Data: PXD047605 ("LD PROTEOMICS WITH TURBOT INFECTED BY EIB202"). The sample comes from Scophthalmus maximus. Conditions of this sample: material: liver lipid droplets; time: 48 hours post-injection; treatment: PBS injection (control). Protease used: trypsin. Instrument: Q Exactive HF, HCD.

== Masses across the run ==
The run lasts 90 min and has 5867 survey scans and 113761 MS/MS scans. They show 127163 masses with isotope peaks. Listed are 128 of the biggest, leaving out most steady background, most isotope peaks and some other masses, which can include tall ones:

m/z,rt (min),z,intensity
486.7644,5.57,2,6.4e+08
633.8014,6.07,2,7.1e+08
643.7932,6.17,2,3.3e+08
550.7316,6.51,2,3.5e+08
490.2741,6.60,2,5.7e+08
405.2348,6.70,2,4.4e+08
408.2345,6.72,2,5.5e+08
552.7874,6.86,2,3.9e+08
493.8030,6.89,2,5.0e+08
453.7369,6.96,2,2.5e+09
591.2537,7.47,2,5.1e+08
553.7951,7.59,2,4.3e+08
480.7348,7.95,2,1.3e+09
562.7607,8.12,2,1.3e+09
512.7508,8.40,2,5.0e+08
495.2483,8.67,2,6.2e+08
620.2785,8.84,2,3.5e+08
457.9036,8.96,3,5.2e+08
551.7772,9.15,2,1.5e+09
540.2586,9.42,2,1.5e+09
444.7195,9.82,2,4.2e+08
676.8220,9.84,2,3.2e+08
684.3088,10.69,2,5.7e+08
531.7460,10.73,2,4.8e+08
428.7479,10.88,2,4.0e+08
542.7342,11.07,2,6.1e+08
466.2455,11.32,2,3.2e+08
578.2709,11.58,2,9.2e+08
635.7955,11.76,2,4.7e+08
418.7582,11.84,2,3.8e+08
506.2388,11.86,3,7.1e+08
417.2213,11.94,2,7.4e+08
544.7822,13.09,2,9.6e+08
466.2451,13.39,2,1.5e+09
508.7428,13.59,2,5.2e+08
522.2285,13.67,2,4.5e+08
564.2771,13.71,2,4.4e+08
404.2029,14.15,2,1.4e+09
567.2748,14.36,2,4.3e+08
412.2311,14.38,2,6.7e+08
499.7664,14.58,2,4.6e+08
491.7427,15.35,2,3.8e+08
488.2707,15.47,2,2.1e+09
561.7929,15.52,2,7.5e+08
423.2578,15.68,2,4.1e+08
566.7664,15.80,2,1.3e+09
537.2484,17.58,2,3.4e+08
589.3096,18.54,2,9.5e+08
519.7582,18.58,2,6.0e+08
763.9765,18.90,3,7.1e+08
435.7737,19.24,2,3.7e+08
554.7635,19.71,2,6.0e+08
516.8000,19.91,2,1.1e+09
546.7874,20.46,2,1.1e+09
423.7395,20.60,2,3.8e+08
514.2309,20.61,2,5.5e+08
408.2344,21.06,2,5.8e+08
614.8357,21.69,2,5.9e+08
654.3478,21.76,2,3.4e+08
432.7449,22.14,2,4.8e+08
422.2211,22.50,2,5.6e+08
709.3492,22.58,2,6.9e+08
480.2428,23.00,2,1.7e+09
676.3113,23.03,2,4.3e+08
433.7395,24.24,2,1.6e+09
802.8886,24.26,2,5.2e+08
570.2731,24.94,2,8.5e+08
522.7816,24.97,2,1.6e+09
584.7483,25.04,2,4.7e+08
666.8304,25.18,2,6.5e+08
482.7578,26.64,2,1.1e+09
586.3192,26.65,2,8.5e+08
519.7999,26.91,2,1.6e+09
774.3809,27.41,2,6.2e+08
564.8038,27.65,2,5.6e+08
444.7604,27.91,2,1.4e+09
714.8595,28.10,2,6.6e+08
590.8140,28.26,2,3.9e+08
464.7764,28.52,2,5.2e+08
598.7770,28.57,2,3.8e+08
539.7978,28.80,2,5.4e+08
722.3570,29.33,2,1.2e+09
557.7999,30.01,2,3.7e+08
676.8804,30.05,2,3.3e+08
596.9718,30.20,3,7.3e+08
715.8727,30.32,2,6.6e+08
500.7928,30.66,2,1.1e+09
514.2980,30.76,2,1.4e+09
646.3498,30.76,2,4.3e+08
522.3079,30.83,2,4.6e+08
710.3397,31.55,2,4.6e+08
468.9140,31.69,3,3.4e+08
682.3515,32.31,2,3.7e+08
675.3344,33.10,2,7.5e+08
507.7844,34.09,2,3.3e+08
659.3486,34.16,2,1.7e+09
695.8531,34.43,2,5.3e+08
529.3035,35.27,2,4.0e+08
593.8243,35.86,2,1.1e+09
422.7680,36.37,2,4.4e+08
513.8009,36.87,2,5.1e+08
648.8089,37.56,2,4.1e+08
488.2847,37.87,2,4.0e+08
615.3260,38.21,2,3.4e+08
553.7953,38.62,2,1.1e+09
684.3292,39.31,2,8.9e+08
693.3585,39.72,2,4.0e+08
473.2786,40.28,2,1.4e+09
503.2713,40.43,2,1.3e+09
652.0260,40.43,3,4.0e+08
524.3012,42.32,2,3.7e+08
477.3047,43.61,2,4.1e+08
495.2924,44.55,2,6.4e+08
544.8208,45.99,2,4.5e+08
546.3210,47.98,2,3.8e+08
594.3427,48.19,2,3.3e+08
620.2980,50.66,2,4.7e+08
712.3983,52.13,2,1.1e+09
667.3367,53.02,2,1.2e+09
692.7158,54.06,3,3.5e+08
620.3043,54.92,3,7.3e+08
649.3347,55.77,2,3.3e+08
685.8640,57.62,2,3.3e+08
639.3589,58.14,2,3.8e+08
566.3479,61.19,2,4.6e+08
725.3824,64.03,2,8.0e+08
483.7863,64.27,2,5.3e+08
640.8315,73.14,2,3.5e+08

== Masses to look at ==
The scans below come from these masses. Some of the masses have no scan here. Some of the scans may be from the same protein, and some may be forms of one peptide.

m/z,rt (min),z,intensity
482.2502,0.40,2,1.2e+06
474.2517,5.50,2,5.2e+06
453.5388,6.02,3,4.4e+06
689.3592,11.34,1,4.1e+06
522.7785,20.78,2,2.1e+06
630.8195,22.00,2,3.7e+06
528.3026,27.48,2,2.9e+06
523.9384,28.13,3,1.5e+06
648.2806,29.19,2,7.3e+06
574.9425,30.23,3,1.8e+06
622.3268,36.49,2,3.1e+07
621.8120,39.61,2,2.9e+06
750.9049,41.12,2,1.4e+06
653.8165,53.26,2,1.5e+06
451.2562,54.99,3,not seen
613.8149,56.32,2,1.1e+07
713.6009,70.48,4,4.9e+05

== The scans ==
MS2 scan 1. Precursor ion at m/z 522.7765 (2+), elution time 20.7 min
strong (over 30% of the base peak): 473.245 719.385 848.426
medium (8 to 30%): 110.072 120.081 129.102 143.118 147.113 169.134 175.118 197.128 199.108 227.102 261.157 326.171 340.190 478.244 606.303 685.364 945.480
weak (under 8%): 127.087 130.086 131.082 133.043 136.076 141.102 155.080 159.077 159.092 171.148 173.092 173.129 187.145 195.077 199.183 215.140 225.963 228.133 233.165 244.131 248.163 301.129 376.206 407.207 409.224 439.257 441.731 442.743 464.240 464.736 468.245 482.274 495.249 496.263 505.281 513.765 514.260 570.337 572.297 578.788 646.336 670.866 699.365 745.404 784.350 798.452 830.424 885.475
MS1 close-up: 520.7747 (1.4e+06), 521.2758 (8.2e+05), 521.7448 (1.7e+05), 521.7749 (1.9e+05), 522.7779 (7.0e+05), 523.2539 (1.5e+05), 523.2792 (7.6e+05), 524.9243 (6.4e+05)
Annotation: [(175.12, "y1"), (407.21, "y3"), (478.24, "y4"), (606.30, "y5"), (719.39, "y6"), (848.43, "y7"), (945.48, "y8"), (473.25, "y8²⁺"), (197.13, "b2"), (326.17, "b3"), (439.26, "b4"), (830.42, "y7-H2O"), (464.24, "y8-H2O²⁺"), (464.74, "y8-NH3²⁺"), (169.13, "a2"), (514.26, "prec-NH3²⁺"), (155.08, "internal AT-H2O"), (173.09, "internal AT"), (199.11, "internal PE-CO"), (227.10, "internal PE"), (468.25, "internal PEIQ")]
Proposed peptide: VPEIQATMR - strong
Protein: Charged multivesicular body protein 3 (CHMP3, A0A2U9CJZ8)
Another precursor seems to contribute: C(+57.02)SLDANLPR, charge 2, m/z 523.26; its peaks: y5 570.34, y6 685.36, y7 798.45, y8 885.48

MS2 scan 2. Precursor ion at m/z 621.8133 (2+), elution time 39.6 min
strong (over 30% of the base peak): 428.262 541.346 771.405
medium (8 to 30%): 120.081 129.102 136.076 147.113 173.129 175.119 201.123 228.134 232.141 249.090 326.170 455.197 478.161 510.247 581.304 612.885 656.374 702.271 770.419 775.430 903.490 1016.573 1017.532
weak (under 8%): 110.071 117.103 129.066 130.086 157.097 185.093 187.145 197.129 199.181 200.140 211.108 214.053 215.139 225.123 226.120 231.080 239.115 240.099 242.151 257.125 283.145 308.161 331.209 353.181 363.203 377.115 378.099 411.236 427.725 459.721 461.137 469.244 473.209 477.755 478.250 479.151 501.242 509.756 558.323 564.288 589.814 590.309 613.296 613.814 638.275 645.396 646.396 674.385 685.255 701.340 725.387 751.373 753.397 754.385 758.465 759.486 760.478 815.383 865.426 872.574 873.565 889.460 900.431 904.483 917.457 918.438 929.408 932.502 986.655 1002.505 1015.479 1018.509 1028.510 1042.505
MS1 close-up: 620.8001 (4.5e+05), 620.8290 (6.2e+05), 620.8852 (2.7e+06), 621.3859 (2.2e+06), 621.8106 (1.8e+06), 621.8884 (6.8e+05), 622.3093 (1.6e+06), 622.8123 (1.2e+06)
Annotation: [(175.12, "y1"), (232.14, "y2"), (331.21, "y3"), (428.26, "y4"), (541.35, "y5"), (656.37, "y6"), (770.42, "y7"), (917.46, "y8"), (1018.51, "y9"), (509.76, "y9²⁺"), (225.12, "b2"), (326.17, "b3"), (473.21, "b4"), (702.27, "b6"), (411.24, "y4-NH3"), (753.40, "y7-NH3"), (900.43, "y8-NH3"), (477.76, "y9-CH4SO²⁺"), (501.24, "y9-NH3²⁺"), (308.16, "b3-H2O"), (455.20, "b4-H2O"), (638.28, "b6-CH4SO"), (685.26, "b6-NH3"), (197.13, "a2"), (589.81, "prec-CH4SO²⁺"), (613.30, "prec-NH3²⁺"), (377.12, "internal M(+15.99)ND"), (478.16, "internal TM(+15.99)ND")]
Proposed peptide: (-17.03)-QITM(+15.99)NDLPVGR - very strong
Protein: Pyruvate dehydrogenase E1 component subunit alpha (F2P81_008801, A0A6A4SXK4)

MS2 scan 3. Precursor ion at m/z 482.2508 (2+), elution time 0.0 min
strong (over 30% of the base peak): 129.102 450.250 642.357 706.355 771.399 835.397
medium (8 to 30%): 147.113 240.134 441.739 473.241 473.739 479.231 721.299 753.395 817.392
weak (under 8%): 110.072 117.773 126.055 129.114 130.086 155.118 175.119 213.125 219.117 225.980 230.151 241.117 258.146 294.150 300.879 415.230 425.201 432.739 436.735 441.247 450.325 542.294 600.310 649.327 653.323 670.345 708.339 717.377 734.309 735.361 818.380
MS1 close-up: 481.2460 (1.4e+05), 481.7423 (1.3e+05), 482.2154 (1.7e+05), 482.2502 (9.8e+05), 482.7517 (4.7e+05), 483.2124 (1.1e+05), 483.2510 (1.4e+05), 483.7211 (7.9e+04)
Annotation: [(147.11, "y1"), (294.15, "y2"), (479.23, "y4"), (649.33, "y6"), (706.36, "y7"), (835.40, "y8"), (258.15, "b2"), (542.29, "b6"), (670.35, "b7"), (817.39, "b8"), (129.10, "y1-H2O"), (130.09, "y1-NH3"), (415.23, "y4-CH4SO"), (771.40, "y8-CH4SO"), (818.38, "y8-NH3"), (240.13, "b2-H2O"), (241.12, "b2-NH3"), (653.32, "b7-NH3"), (753.40, "b8-CH4SO"), (230.15, "a2"), (642.36, "a7"), (450.25, "prec-CH4SO²⁺"), (473.24, "prec-H2O²⁺"), (473.74, "prec-NH3²⁺")]
Proposed peptide: KEGGLGQM(+15.99)K - very strong
Protein: Pyruvate dehydrogenase E1 component subunit alpha (F2P81_008801, A0A6A4SXK4)

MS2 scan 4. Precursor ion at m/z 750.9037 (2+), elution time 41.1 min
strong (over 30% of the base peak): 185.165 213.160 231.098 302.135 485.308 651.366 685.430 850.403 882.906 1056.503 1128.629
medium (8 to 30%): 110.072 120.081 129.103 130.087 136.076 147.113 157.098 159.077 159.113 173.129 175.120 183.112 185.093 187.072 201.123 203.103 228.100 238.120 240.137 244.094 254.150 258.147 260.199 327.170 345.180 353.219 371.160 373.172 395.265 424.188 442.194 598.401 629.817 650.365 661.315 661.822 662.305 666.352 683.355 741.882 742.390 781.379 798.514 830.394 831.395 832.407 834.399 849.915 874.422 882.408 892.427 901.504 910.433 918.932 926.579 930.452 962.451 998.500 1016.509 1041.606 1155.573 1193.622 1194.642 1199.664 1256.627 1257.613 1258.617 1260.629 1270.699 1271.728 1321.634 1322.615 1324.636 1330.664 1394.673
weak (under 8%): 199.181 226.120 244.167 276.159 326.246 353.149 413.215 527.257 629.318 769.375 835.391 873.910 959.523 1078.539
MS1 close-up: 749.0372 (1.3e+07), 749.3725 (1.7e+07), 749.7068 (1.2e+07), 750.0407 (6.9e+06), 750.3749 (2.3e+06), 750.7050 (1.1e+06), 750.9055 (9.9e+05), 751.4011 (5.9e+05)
Annotation: [(147.11, "y1"), (260.20, "y2"), (485.31, "y4"), (598.40, "y5"), (685.43, "y6"), (798.51, "y7"), (926.58, "y8"), (1041.61, "y9"), (1128.63, "y10"), (1199.66, "y11"), (1270.70, "y12"), (231.10, "b2"), (302.14, "b3"), (373.17, "b4"), (1016.51, "b10"), (129.10, "y1-H2O"), (130.09, "y1-NH3"), (442.19, "b5-H2O"), (203.10, "a2"), (345.18, "a4"), (741.88, "prec-H2O²⁺"), (742.39, "prec-NH3²⁺")]
Proposed peptide: TEAASDQISLPQLK - strong
Protein: COMM domain-containing protein (commd9, A0A8D3DEN9)

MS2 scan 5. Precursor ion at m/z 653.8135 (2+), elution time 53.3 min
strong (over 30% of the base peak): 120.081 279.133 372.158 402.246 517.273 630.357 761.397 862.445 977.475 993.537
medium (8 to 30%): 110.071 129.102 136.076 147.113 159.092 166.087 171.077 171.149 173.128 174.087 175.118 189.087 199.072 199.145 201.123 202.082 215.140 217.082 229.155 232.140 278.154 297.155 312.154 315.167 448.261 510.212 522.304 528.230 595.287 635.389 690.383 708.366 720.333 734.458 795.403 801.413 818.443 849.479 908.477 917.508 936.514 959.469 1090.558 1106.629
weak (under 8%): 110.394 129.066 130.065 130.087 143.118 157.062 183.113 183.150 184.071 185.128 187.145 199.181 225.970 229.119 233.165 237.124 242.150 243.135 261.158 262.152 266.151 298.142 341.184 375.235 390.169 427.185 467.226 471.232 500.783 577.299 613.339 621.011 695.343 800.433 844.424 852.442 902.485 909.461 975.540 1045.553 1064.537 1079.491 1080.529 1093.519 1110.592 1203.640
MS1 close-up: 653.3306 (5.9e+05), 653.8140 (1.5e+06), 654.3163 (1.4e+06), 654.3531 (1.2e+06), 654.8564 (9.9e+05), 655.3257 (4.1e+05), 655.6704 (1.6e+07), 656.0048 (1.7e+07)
Annotation: [(175.12, "y1"), (232.14, "y2"), (402.25, "y4"), (517.27, "y5"), (630.36, "y6"), (761.40, "y7"), (862.45, "y8"), (977.48, "y9"), (1090.56, "y10"), (217.08, "b2"), (959.47, "y9-H2O"), (199.07, "b2-H2O"), (312.15, "b3-H2O"), (427.19, "b4-H2O"), (528.23, "b5-H2O"), (189.09, "a2")]
Proposed peptide: ESLDTMLDGLGR - strong
Protein: COMM domain-containing protein (commd9, A0A8D3DEN9)

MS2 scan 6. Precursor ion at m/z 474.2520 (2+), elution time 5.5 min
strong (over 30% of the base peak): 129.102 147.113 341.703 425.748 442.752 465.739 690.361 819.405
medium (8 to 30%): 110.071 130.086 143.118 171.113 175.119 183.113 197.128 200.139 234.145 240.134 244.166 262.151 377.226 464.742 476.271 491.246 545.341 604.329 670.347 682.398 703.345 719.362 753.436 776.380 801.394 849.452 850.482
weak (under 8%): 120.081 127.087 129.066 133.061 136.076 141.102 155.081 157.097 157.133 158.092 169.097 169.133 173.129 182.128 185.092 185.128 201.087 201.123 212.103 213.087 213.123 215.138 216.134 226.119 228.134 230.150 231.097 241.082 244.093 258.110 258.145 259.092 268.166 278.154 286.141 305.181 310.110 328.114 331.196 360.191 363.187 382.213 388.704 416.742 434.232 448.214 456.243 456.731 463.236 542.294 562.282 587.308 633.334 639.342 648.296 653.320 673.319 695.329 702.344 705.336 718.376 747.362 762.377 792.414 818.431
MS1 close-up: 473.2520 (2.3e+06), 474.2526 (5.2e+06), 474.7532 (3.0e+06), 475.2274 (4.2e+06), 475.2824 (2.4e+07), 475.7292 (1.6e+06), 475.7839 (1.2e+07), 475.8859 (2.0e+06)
Against scan 3, the neutral mass is about 16.00 Da lighter. The peaks in common include scan 3's b2, b6, b7 and y1. Shifted by that mass: scan 3's b8 to 801.39, y2 to 278.15, y4 to 463.24, y6 to 633.33, y7 to 690.36.
Annotation: [(147.11, "y1"), (278.15, "y2"), (463.24, "y4"), (633.33, "y6"), (690.36, "y7"), (819.41, "y8"), (258.15, "b2"), (542.29, "b6"), (670.35, "b7"), (801.39, "b8"), (129.10, "y1-H2O"), (130.09, "y1-NH3"), (240.13, "b2-H2O"), (653.32, "b7-NH3"), (230.15, "a2"), (465.74, "prec-NH3²⁺"), (228.13, "internal GGL"), (244.09, "internal EGG")]
Proposed peptide: KEGGLGQMK - very strong
Protein: Pyruvate dehydrogenase E1 component subunit alpha (F2P81_008801, A0A6A4SXK4)

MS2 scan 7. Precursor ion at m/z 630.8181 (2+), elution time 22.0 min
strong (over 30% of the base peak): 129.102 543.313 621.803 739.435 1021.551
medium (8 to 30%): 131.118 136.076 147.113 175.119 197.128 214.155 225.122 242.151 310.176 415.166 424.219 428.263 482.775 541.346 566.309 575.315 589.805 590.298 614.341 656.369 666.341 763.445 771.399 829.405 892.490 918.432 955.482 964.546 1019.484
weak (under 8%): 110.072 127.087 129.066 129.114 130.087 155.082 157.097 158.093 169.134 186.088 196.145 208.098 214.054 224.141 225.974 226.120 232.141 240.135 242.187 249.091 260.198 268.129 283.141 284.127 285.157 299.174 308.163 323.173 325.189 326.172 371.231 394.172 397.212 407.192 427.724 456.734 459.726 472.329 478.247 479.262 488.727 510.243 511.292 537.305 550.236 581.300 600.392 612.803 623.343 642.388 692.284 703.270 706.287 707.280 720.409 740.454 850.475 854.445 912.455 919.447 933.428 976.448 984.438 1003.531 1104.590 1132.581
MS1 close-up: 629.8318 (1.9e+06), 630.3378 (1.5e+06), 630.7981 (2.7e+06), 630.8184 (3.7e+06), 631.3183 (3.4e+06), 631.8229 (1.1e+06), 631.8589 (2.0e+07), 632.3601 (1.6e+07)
Relative to scan 2, this peptide measures about 18.01 Da heavier. Recurring here: that scan's y1, y2, y4, y5 and y6.
Annotation: [(175.12, "y1"), (232.14, "y2"), (428.26, "y4"), (541.35, "y5"), (656.37, "y6"), (771.40, "y7"), (918.43, "y8"), (459.73, "y8²⁺"), (1019.48, "y9"), (510.24, "y9²⁺"), (1132.58, "y10"), (242.15, "b2"), (158.09, "y1-NH3"), (427.72, "y8-CH4SO²⁺"), (955.48, "y9-CH4SO"), (478.25, "y9-CH4SO²⁺"), (224.14, "b2-H2O"), (225.12, "b2-NH3"), (325.19, "b3-H2O"), (326.17, "b3-NH3"), (703.27, "b6-NH3"), (214.16, "a2"), (621.80, "prec-H2O²⁺"), (129.11, "imm R")]
Proposed peptide: QITM(+15.99)N(+0.98)DLPVGR - very strong
Protein: Pyruvate dehydrogenase E1 component subunit alpha (F2P81_008801, A0A6A4SXK4)

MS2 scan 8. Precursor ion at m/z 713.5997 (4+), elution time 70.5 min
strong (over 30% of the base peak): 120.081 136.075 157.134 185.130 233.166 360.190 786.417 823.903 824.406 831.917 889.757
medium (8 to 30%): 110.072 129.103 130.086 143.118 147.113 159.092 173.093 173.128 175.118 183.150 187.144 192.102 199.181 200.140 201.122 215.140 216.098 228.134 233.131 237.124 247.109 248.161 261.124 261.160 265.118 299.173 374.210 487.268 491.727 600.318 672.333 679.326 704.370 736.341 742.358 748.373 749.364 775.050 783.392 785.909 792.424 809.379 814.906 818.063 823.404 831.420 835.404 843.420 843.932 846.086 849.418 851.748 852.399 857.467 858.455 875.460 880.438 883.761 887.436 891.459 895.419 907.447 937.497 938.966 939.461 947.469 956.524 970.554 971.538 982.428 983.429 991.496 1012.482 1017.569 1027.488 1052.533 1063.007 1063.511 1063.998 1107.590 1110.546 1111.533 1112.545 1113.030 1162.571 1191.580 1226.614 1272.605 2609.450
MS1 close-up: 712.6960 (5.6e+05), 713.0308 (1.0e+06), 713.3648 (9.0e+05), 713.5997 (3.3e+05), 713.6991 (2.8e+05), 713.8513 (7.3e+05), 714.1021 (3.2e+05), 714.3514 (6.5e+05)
Annotation: [(175.12, "y1"), (487.27, "y4"), (786.42, "y6"), (857.47, "y7"), (970.55, "y8"), (785.91, "y13²⁺"), (947.47, "y16²⁺"), (1027.49, "y17²⁺"), (1063.01, "y18²⁺"), (1112.55, "y19²⁺"), (775.05, "y20³⁺"), (818.06, "y21³⁺"), (851.75, "y22³⁺"), (889.76, "y23³⁺"), (185.13, "b2"), (299.17, "b3"), (938.97, "y16-NH3²⁺"), (157.13, "a2"), (110.07, "imm H"), (120.08, "imm F"), (159.09, "imm W")]
Proposed peptide: AINTEVVAC(+57.02)SVDSQFTHLAWINTPR plus a sodium ion in place of a proton (+21.982 Da), site not determined - strong
Protein: Pyruvate dehydrogenase E1 component subunit alpha (F2P81_008801, A0A6A4SXK4)

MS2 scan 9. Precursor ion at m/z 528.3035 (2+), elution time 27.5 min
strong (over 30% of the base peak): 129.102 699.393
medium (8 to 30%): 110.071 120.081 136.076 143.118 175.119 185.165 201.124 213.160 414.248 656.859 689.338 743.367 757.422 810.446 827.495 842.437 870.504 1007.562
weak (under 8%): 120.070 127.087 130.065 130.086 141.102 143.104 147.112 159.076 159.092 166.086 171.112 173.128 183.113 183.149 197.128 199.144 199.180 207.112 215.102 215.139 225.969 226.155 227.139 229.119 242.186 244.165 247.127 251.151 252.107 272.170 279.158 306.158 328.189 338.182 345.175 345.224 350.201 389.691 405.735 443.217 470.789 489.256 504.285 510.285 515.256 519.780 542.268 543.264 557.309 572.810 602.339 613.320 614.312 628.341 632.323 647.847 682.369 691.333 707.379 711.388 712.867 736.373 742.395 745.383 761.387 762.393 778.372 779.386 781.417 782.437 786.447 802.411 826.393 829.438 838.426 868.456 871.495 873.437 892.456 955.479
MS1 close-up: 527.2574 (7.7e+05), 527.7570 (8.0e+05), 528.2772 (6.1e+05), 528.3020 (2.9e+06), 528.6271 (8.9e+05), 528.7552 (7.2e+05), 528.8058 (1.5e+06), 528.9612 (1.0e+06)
Annotation: -
Proposed peptide: no peptide assigned

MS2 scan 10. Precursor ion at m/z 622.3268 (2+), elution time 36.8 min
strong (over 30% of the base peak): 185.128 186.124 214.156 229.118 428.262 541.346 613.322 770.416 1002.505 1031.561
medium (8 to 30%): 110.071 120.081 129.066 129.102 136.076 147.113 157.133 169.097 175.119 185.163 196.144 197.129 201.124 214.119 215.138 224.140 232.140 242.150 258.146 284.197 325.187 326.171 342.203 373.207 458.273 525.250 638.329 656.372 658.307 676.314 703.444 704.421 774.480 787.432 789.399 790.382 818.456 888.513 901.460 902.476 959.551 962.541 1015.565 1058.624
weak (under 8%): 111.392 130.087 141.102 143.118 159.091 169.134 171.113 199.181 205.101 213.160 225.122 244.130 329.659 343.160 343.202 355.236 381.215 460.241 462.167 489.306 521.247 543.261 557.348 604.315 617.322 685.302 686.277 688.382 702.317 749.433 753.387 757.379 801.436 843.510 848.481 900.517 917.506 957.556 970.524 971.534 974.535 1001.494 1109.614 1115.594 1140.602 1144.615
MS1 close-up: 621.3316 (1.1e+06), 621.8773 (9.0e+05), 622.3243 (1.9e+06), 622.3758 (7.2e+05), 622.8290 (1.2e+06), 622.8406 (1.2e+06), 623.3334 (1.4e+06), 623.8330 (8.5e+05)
Relative to scan 2, this peptide measures about 1.03 Da heavier. The peaks in common include scan 2's y1, y2, y4, y5, y6 and y7.
Annotation: [(175.12, "y1"), (232.14, "y2"), (428.26, "y4"), (541.35, "y5"), (656.37, "y6"), (770.42, "y7"), (901.46, "y8"), (1002.51, "y9"), (1115.59, "y10"), (242.15, "b2"), (343.20, "b3"), (753.39, "y7-NH3"), (224.14, "b2-H2O"), (225.12, "b2-NH3"), (325.19, "b3-H2O"), (326.17, "b3-NH3"), (685.30, "b6-H2O"), (686.28, "b6-NH3"), (214.16, "a2"), (613.32, "prec-H2O²⁺"), (343.16, "internal NDL"), (462.17, "internal TMND")]
Proposed peptide: QITMNDLPVGR - very strong
Protein: Pyruvate dehydrogenase E1 component subunit alpha (F2P81_008801, A0A6A4SXK4)
Another precursor seems to contribute: ALVANATLLQTK, charge 2, m/z 621.88; its peaks: y1 147.11, b2 185.13, b3 284.20, b4 355.24, y4 489.31, y8 888.51, y9 959.55, y10 1058.62

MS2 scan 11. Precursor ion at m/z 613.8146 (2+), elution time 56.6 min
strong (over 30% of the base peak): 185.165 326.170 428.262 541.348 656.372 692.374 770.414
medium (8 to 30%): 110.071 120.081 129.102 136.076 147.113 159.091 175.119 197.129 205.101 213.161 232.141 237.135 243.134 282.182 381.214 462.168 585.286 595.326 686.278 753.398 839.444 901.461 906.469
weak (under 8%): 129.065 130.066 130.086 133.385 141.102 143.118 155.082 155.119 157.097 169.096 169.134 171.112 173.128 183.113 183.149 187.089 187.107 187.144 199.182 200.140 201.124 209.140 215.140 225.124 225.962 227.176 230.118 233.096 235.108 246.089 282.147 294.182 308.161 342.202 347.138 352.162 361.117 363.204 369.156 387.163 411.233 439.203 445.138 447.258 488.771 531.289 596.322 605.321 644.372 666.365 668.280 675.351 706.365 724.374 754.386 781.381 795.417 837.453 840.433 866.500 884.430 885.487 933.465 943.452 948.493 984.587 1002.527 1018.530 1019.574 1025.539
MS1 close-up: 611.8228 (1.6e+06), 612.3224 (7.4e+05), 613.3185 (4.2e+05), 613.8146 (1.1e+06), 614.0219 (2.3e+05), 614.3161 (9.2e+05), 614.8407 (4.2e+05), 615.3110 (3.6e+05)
Relative to scan 2, the neutral mass is about 16.00 Da lighter. Recurring here: that scan's b2, b3, y1, y2, y4, y5, y6 and y7. Shifted by that mass: that scan's b6 to 686.28, y8 to 901.46.
Annotation: [(175.12, "y1"), (232.14, "y2"), (428.26, "y4"), (541.35, "y5"), (656.37, "y6"), (770.41, "y7"), (901.46, "y8"), (225.12, "b2"), (326.17, "b3"), (686.28, "b6"), (411.23, "y4-NH3"), (753.40, "y7-NH3"), (884.43, "y8-NH3"), (308.16, "b3-H2O"), (439.20, "b4-H2O"), (668.28, "b6-H2O"), (197.13, "a2"), (347.14, "internal TMN"), (361.12, "internal MND"), (462.17, "internal TMND")]
Proposed peptide: (-17.03)-QITMNDLPVGR - very strong
Protein: Pyruvate dehydrogenase E1 component subunit alpha (F2P81_008801, A0A6A4SXK4)

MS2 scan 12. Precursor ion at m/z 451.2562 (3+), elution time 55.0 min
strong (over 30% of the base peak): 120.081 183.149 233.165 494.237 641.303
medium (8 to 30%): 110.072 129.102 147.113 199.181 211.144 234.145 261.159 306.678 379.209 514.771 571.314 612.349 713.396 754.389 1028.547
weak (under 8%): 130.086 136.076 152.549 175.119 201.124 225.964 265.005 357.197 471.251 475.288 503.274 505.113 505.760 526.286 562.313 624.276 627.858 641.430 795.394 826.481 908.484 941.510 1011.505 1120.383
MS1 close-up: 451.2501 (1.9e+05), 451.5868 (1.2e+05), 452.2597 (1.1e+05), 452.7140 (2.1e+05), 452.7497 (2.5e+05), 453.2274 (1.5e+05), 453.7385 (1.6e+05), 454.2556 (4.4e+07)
Annotation: [(147.11, "y1"), (234.15, "y2"), (475.29, "y4"), (612.35, "y5"), (306.68, "y5²⁺"), (713.40, "y6"), (357.20, "y6²⁺"), (826.48, "y7"), (941.51, "y8"), (471.25, "y8²⁺"), (1028.55, "y9"), (514.77, "y9²⁺"), (571.31, "y10²⁺"), (627.86, "y11²⁺"), (211.14, "b2"), (526.29, "b5"), (503.27, "b9²⁺"), (129.10, "y1-H2O"), (130.09, "y1-NH3"), (1011.51, "y9-NH3"), (562.31, "y10-H2O²⁺"), (183.15, "a2"), (379.21, "internal HQI"), (110.07, "imm H")]
Proposed peptide: PLLSDLTHQISK - very strong
Protein: Pyruvate dehydrogenase E1 component subunit alpha (F2P81_008801, A0A6A4SXK4)

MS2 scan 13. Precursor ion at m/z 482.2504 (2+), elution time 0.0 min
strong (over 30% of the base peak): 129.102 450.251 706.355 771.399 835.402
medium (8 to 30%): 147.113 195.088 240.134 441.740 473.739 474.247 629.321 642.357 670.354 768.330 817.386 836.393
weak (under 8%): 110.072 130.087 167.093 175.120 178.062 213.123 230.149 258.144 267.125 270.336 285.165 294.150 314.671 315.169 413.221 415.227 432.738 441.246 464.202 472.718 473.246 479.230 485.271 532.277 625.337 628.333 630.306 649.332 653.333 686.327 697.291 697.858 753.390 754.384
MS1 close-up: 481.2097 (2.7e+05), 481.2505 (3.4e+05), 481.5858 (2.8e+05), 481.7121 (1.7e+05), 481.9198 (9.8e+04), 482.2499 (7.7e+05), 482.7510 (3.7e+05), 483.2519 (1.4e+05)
Same precursor as scan 3 and at about the same time. Shared peaks include that scan's b7, b8, y1, y2, y4, y6, y7 and y8.
Annotation: [(147.11, "y1"), (294.15, "y2"), (479.23, "y4"), (649.33, "y6"), (706.36, "y7"), (835.40, "y8"), (258.14, "b2"), (315.17, "b3"), (485.27, "b5"), (670.35, "b7"), (817.39, "b8"), (129.10, "y1-H2O"), (130.09, "y1-NH3"), (415.23, "y4-CH4SO"), (771.40, "y8-CH4SO"), (240.13, "b2-H2O"), (653.33, "b7-NH3"), (753.39, "b8-CH4SO"), (230.15, "a2"), (642.36, "a7"), (450.25, "prec-CH4SO²⁺"), (473.25, "prec-H2O²⁺"), (473.74, "prec-NH3²⁺")]
Proposed peptide: KEGGLGQM(+15.99)K - very strong
Protein: Pyruvate dehydrogenase E1 component subunit alpha (F2P81_008801, A0A6A4SXK4)

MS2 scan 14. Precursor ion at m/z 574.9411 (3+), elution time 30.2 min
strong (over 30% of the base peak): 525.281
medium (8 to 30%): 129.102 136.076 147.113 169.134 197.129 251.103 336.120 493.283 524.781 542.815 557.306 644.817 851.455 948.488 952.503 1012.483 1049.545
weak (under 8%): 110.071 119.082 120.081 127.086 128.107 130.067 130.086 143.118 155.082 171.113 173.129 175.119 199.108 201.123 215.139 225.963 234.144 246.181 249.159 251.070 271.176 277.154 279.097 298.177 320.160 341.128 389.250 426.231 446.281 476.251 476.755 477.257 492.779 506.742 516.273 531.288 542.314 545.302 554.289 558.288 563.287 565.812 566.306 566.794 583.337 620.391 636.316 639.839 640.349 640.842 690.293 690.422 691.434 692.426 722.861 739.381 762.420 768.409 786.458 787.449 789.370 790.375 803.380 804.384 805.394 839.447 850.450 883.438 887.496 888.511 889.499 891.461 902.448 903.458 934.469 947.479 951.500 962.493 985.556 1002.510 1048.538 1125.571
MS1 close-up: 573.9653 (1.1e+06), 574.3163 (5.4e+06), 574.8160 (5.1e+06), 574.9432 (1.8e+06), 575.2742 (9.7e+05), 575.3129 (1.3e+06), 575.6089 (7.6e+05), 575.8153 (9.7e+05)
Annotation: [(175.12, "y1"), (389.25, "y3"), (583.34, "y4"), (640.35, "y5"), (768.41, "y6"), (883.44, "y7"), (1012.48, "y8"), (506.74, "y8²⁺"), (1125.57, "y9"), (563.29, "y9²⁺"), (644.82, "y10²⁺"), (722.86, "y12²⁺"), (804.38, "y13²⁺"), (279.10, "b2"), (336.12, "b3"), (271.18, "y2-NH3"), (566.31, "y4-NH3"), (251.10, "a2"), (320.16, "internal YGV"), (110.07, "imm H"), (136.08, "imm Y")]
Proposed peptide: DYGVYLEDQGH(+57.02)TLR - moderate
Protein: Pyruvate dehydrogenase E1 component subunit alpha (F2P81_008801, A0A6A4SXK4), if the peptide is right

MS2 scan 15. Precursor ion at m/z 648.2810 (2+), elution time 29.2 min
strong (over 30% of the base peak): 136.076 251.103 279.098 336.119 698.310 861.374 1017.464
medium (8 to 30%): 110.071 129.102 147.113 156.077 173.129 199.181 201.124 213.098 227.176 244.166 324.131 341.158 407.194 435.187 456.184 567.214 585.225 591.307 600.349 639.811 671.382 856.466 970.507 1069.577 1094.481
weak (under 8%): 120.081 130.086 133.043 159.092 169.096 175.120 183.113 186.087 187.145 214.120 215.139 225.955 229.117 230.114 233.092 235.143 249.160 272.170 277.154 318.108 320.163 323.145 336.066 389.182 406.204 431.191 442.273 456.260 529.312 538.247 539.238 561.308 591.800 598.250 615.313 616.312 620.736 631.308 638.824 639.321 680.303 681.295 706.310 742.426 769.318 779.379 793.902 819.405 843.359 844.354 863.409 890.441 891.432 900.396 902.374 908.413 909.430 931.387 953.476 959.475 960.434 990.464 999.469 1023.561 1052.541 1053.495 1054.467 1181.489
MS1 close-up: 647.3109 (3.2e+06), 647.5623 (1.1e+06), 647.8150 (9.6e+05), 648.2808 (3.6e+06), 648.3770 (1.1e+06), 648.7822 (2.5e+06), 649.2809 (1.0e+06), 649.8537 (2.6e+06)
Annotation: [(156.08, "y1"), (213.10, "y2"), (341.16, "y3"), (456.18, "y4"), (585.23, "y5"), (698.31, "y6"), (861.37, "y7"), (431.19, "y7²⁺"), (960.43, "y8"), (1017.46, "y9"), (279.10, "b2"), (336.12, "b3"), (435.19, "b4"), (598.25, "b5"), (323.15, "y3-H2O"), (324.13, "y3-NH3"), (567.21, "y5-H2O"), (680.30, "y6-H2O"), (843.36, "y7-H2O"), (844.35, "y7-NH3"), (318.11, "b3-H2O"), (251.10, "a2"), (407.19, "a4"), (186.09, "internal QG"), (249.16, "internal YL-CO"), (277.15, "internal YL"), (320.16, "internal YGV"), (110.07, "imm H"), (136.08, "imm Y")]
Proposed peptide: DYGVYLEDQGH - very strong
Protein: Pyruvate dehydrogenase E1 component subunit alpha (F2P81_008801, A0A6A4SXK4)

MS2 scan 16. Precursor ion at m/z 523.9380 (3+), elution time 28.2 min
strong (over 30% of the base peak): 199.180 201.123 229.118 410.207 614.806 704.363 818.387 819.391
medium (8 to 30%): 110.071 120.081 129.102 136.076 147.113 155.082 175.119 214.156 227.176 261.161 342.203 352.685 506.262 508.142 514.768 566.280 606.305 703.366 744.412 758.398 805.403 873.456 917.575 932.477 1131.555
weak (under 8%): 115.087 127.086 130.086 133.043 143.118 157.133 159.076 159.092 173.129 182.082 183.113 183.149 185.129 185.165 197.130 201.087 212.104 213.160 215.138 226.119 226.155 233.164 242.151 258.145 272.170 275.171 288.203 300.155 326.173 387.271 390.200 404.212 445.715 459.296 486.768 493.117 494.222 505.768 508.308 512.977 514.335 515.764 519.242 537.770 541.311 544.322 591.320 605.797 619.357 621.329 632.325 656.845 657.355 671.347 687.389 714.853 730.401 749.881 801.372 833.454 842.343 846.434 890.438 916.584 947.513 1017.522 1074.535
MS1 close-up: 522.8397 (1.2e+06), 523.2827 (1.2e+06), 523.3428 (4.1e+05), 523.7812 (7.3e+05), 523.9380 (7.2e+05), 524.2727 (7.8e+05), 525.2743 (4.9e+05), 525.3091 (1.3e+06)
Annotation: [(175.12, "y1"), (288.20, "y2"), (387.27, "y3"), (687.39, "y5"), (744.41, "y6"), (873.46, "y7"), (1074.54, "y10"), (537.77, "y10²⁺"), (1131.56, "y11"), (566.28, "y11²⁺"), (614.81, "y12²⁺"), (410.21, "y12³⁺"), (671.35, "y13²⁺"), (229.12, "b2"), (342.20, "b3"), (605.80, "y12-H2O²⁺"), (201.12, "a2"), (212.10, "internal PGG"), (110.07, "imm H"), (136.08, "imm Y")]
Proposed peptide: VEIPGGGSEGYHVLR - very strong
Protein: PDZ GRASP-type domain-containing protein (LOC118310281, A0A8D3ALT0)

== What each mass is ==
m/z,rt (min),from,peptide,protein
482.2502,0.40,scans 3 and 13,KEGGLGQM(+15.99)K,Pyruvate dehydrogenase E1 component subunit alpha (A0A6A4SXK4)
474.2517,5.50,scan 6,KEGGLGQMK,Pyruvate dehydrogenase E1 component subunit alpha (A0A6A4SXK4)
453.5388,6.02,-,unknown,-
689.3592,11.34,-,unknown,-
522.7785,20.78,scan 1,VPEIQATMR,CHMP3
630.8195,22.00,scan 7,QITM(+15.99)N(+0.98)DLPVGR,Pyruvate dehydrogenase E1 component subunit alpha (A0A6A4SXK4)
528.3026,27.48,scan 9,unknown,-
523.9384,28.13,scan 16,VEIPGGGSEGYHVLR,PDZ GRASP-type domain-containing protein (A0A8D3ALT0)
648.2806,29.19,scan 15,DYGVYLEDQGH,Pyruvate dehydrogenase E1 component subunit alpha (A0A6A4SXK4)
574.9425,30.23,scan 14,DYGVYLEDQGH(+57.02)TLR (uncertain),"Pyruvate dehydrogenase E1 component subunit alpha (A0A6A4SXK4), if the peptide is right"
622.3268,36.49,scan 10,QITMNDLPVGR,Pyruvate dehydrogenase E1 component subunit alpha (A0A6A4SXK4)
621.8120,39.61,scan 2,(-17.03)-QITM(+15.99)NDLPVGR,Pyruvate dehydrogenase E1 component subunit alpha (A0A6A4SXK4)
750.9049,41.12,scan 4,TEAASDQISLPQLK,commd9
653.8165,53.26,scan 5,ESLDTMLDGLGR,commd9
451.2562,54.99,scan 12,PLLSDLTHQISK,Pyruvate dehydrogenase E1 component subunit alpha (A0A6A4SXK4)
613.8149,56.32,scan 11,(-17.03)-QITMNDLPVGR,Pyruvate dehydrogenase E1 component subunit alpha (A0A6A4SXK4)
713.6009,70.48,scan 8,AINTEVVAC(+57.02)SVDSQFTHLAWINTPR with a sodium ion in place of a proton (+21.982 Da); the site is not settled,Pyruvate dehydrogenase E1 component subunit alpha (A0A6A4SXK4)

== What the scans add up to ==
- Scans 2, 3, 6, 7, 8, 10, 11, 12, 13 and 15: 5 peptides of Pyruvate dehydrogenase E1 component subunit alpha (F2P81_008801, A0A6A4SXK4). These scans cover residues 565-598, 600-622 and 638-648 of its 742 residues. Scan 14 may belong here too.
- Scans 4 and 5: 2 peptides of COMM domain-containing protein (commd9, A0A8D3DEN9). These scans cover residues 109-122 and 173-184 of its 196 residues.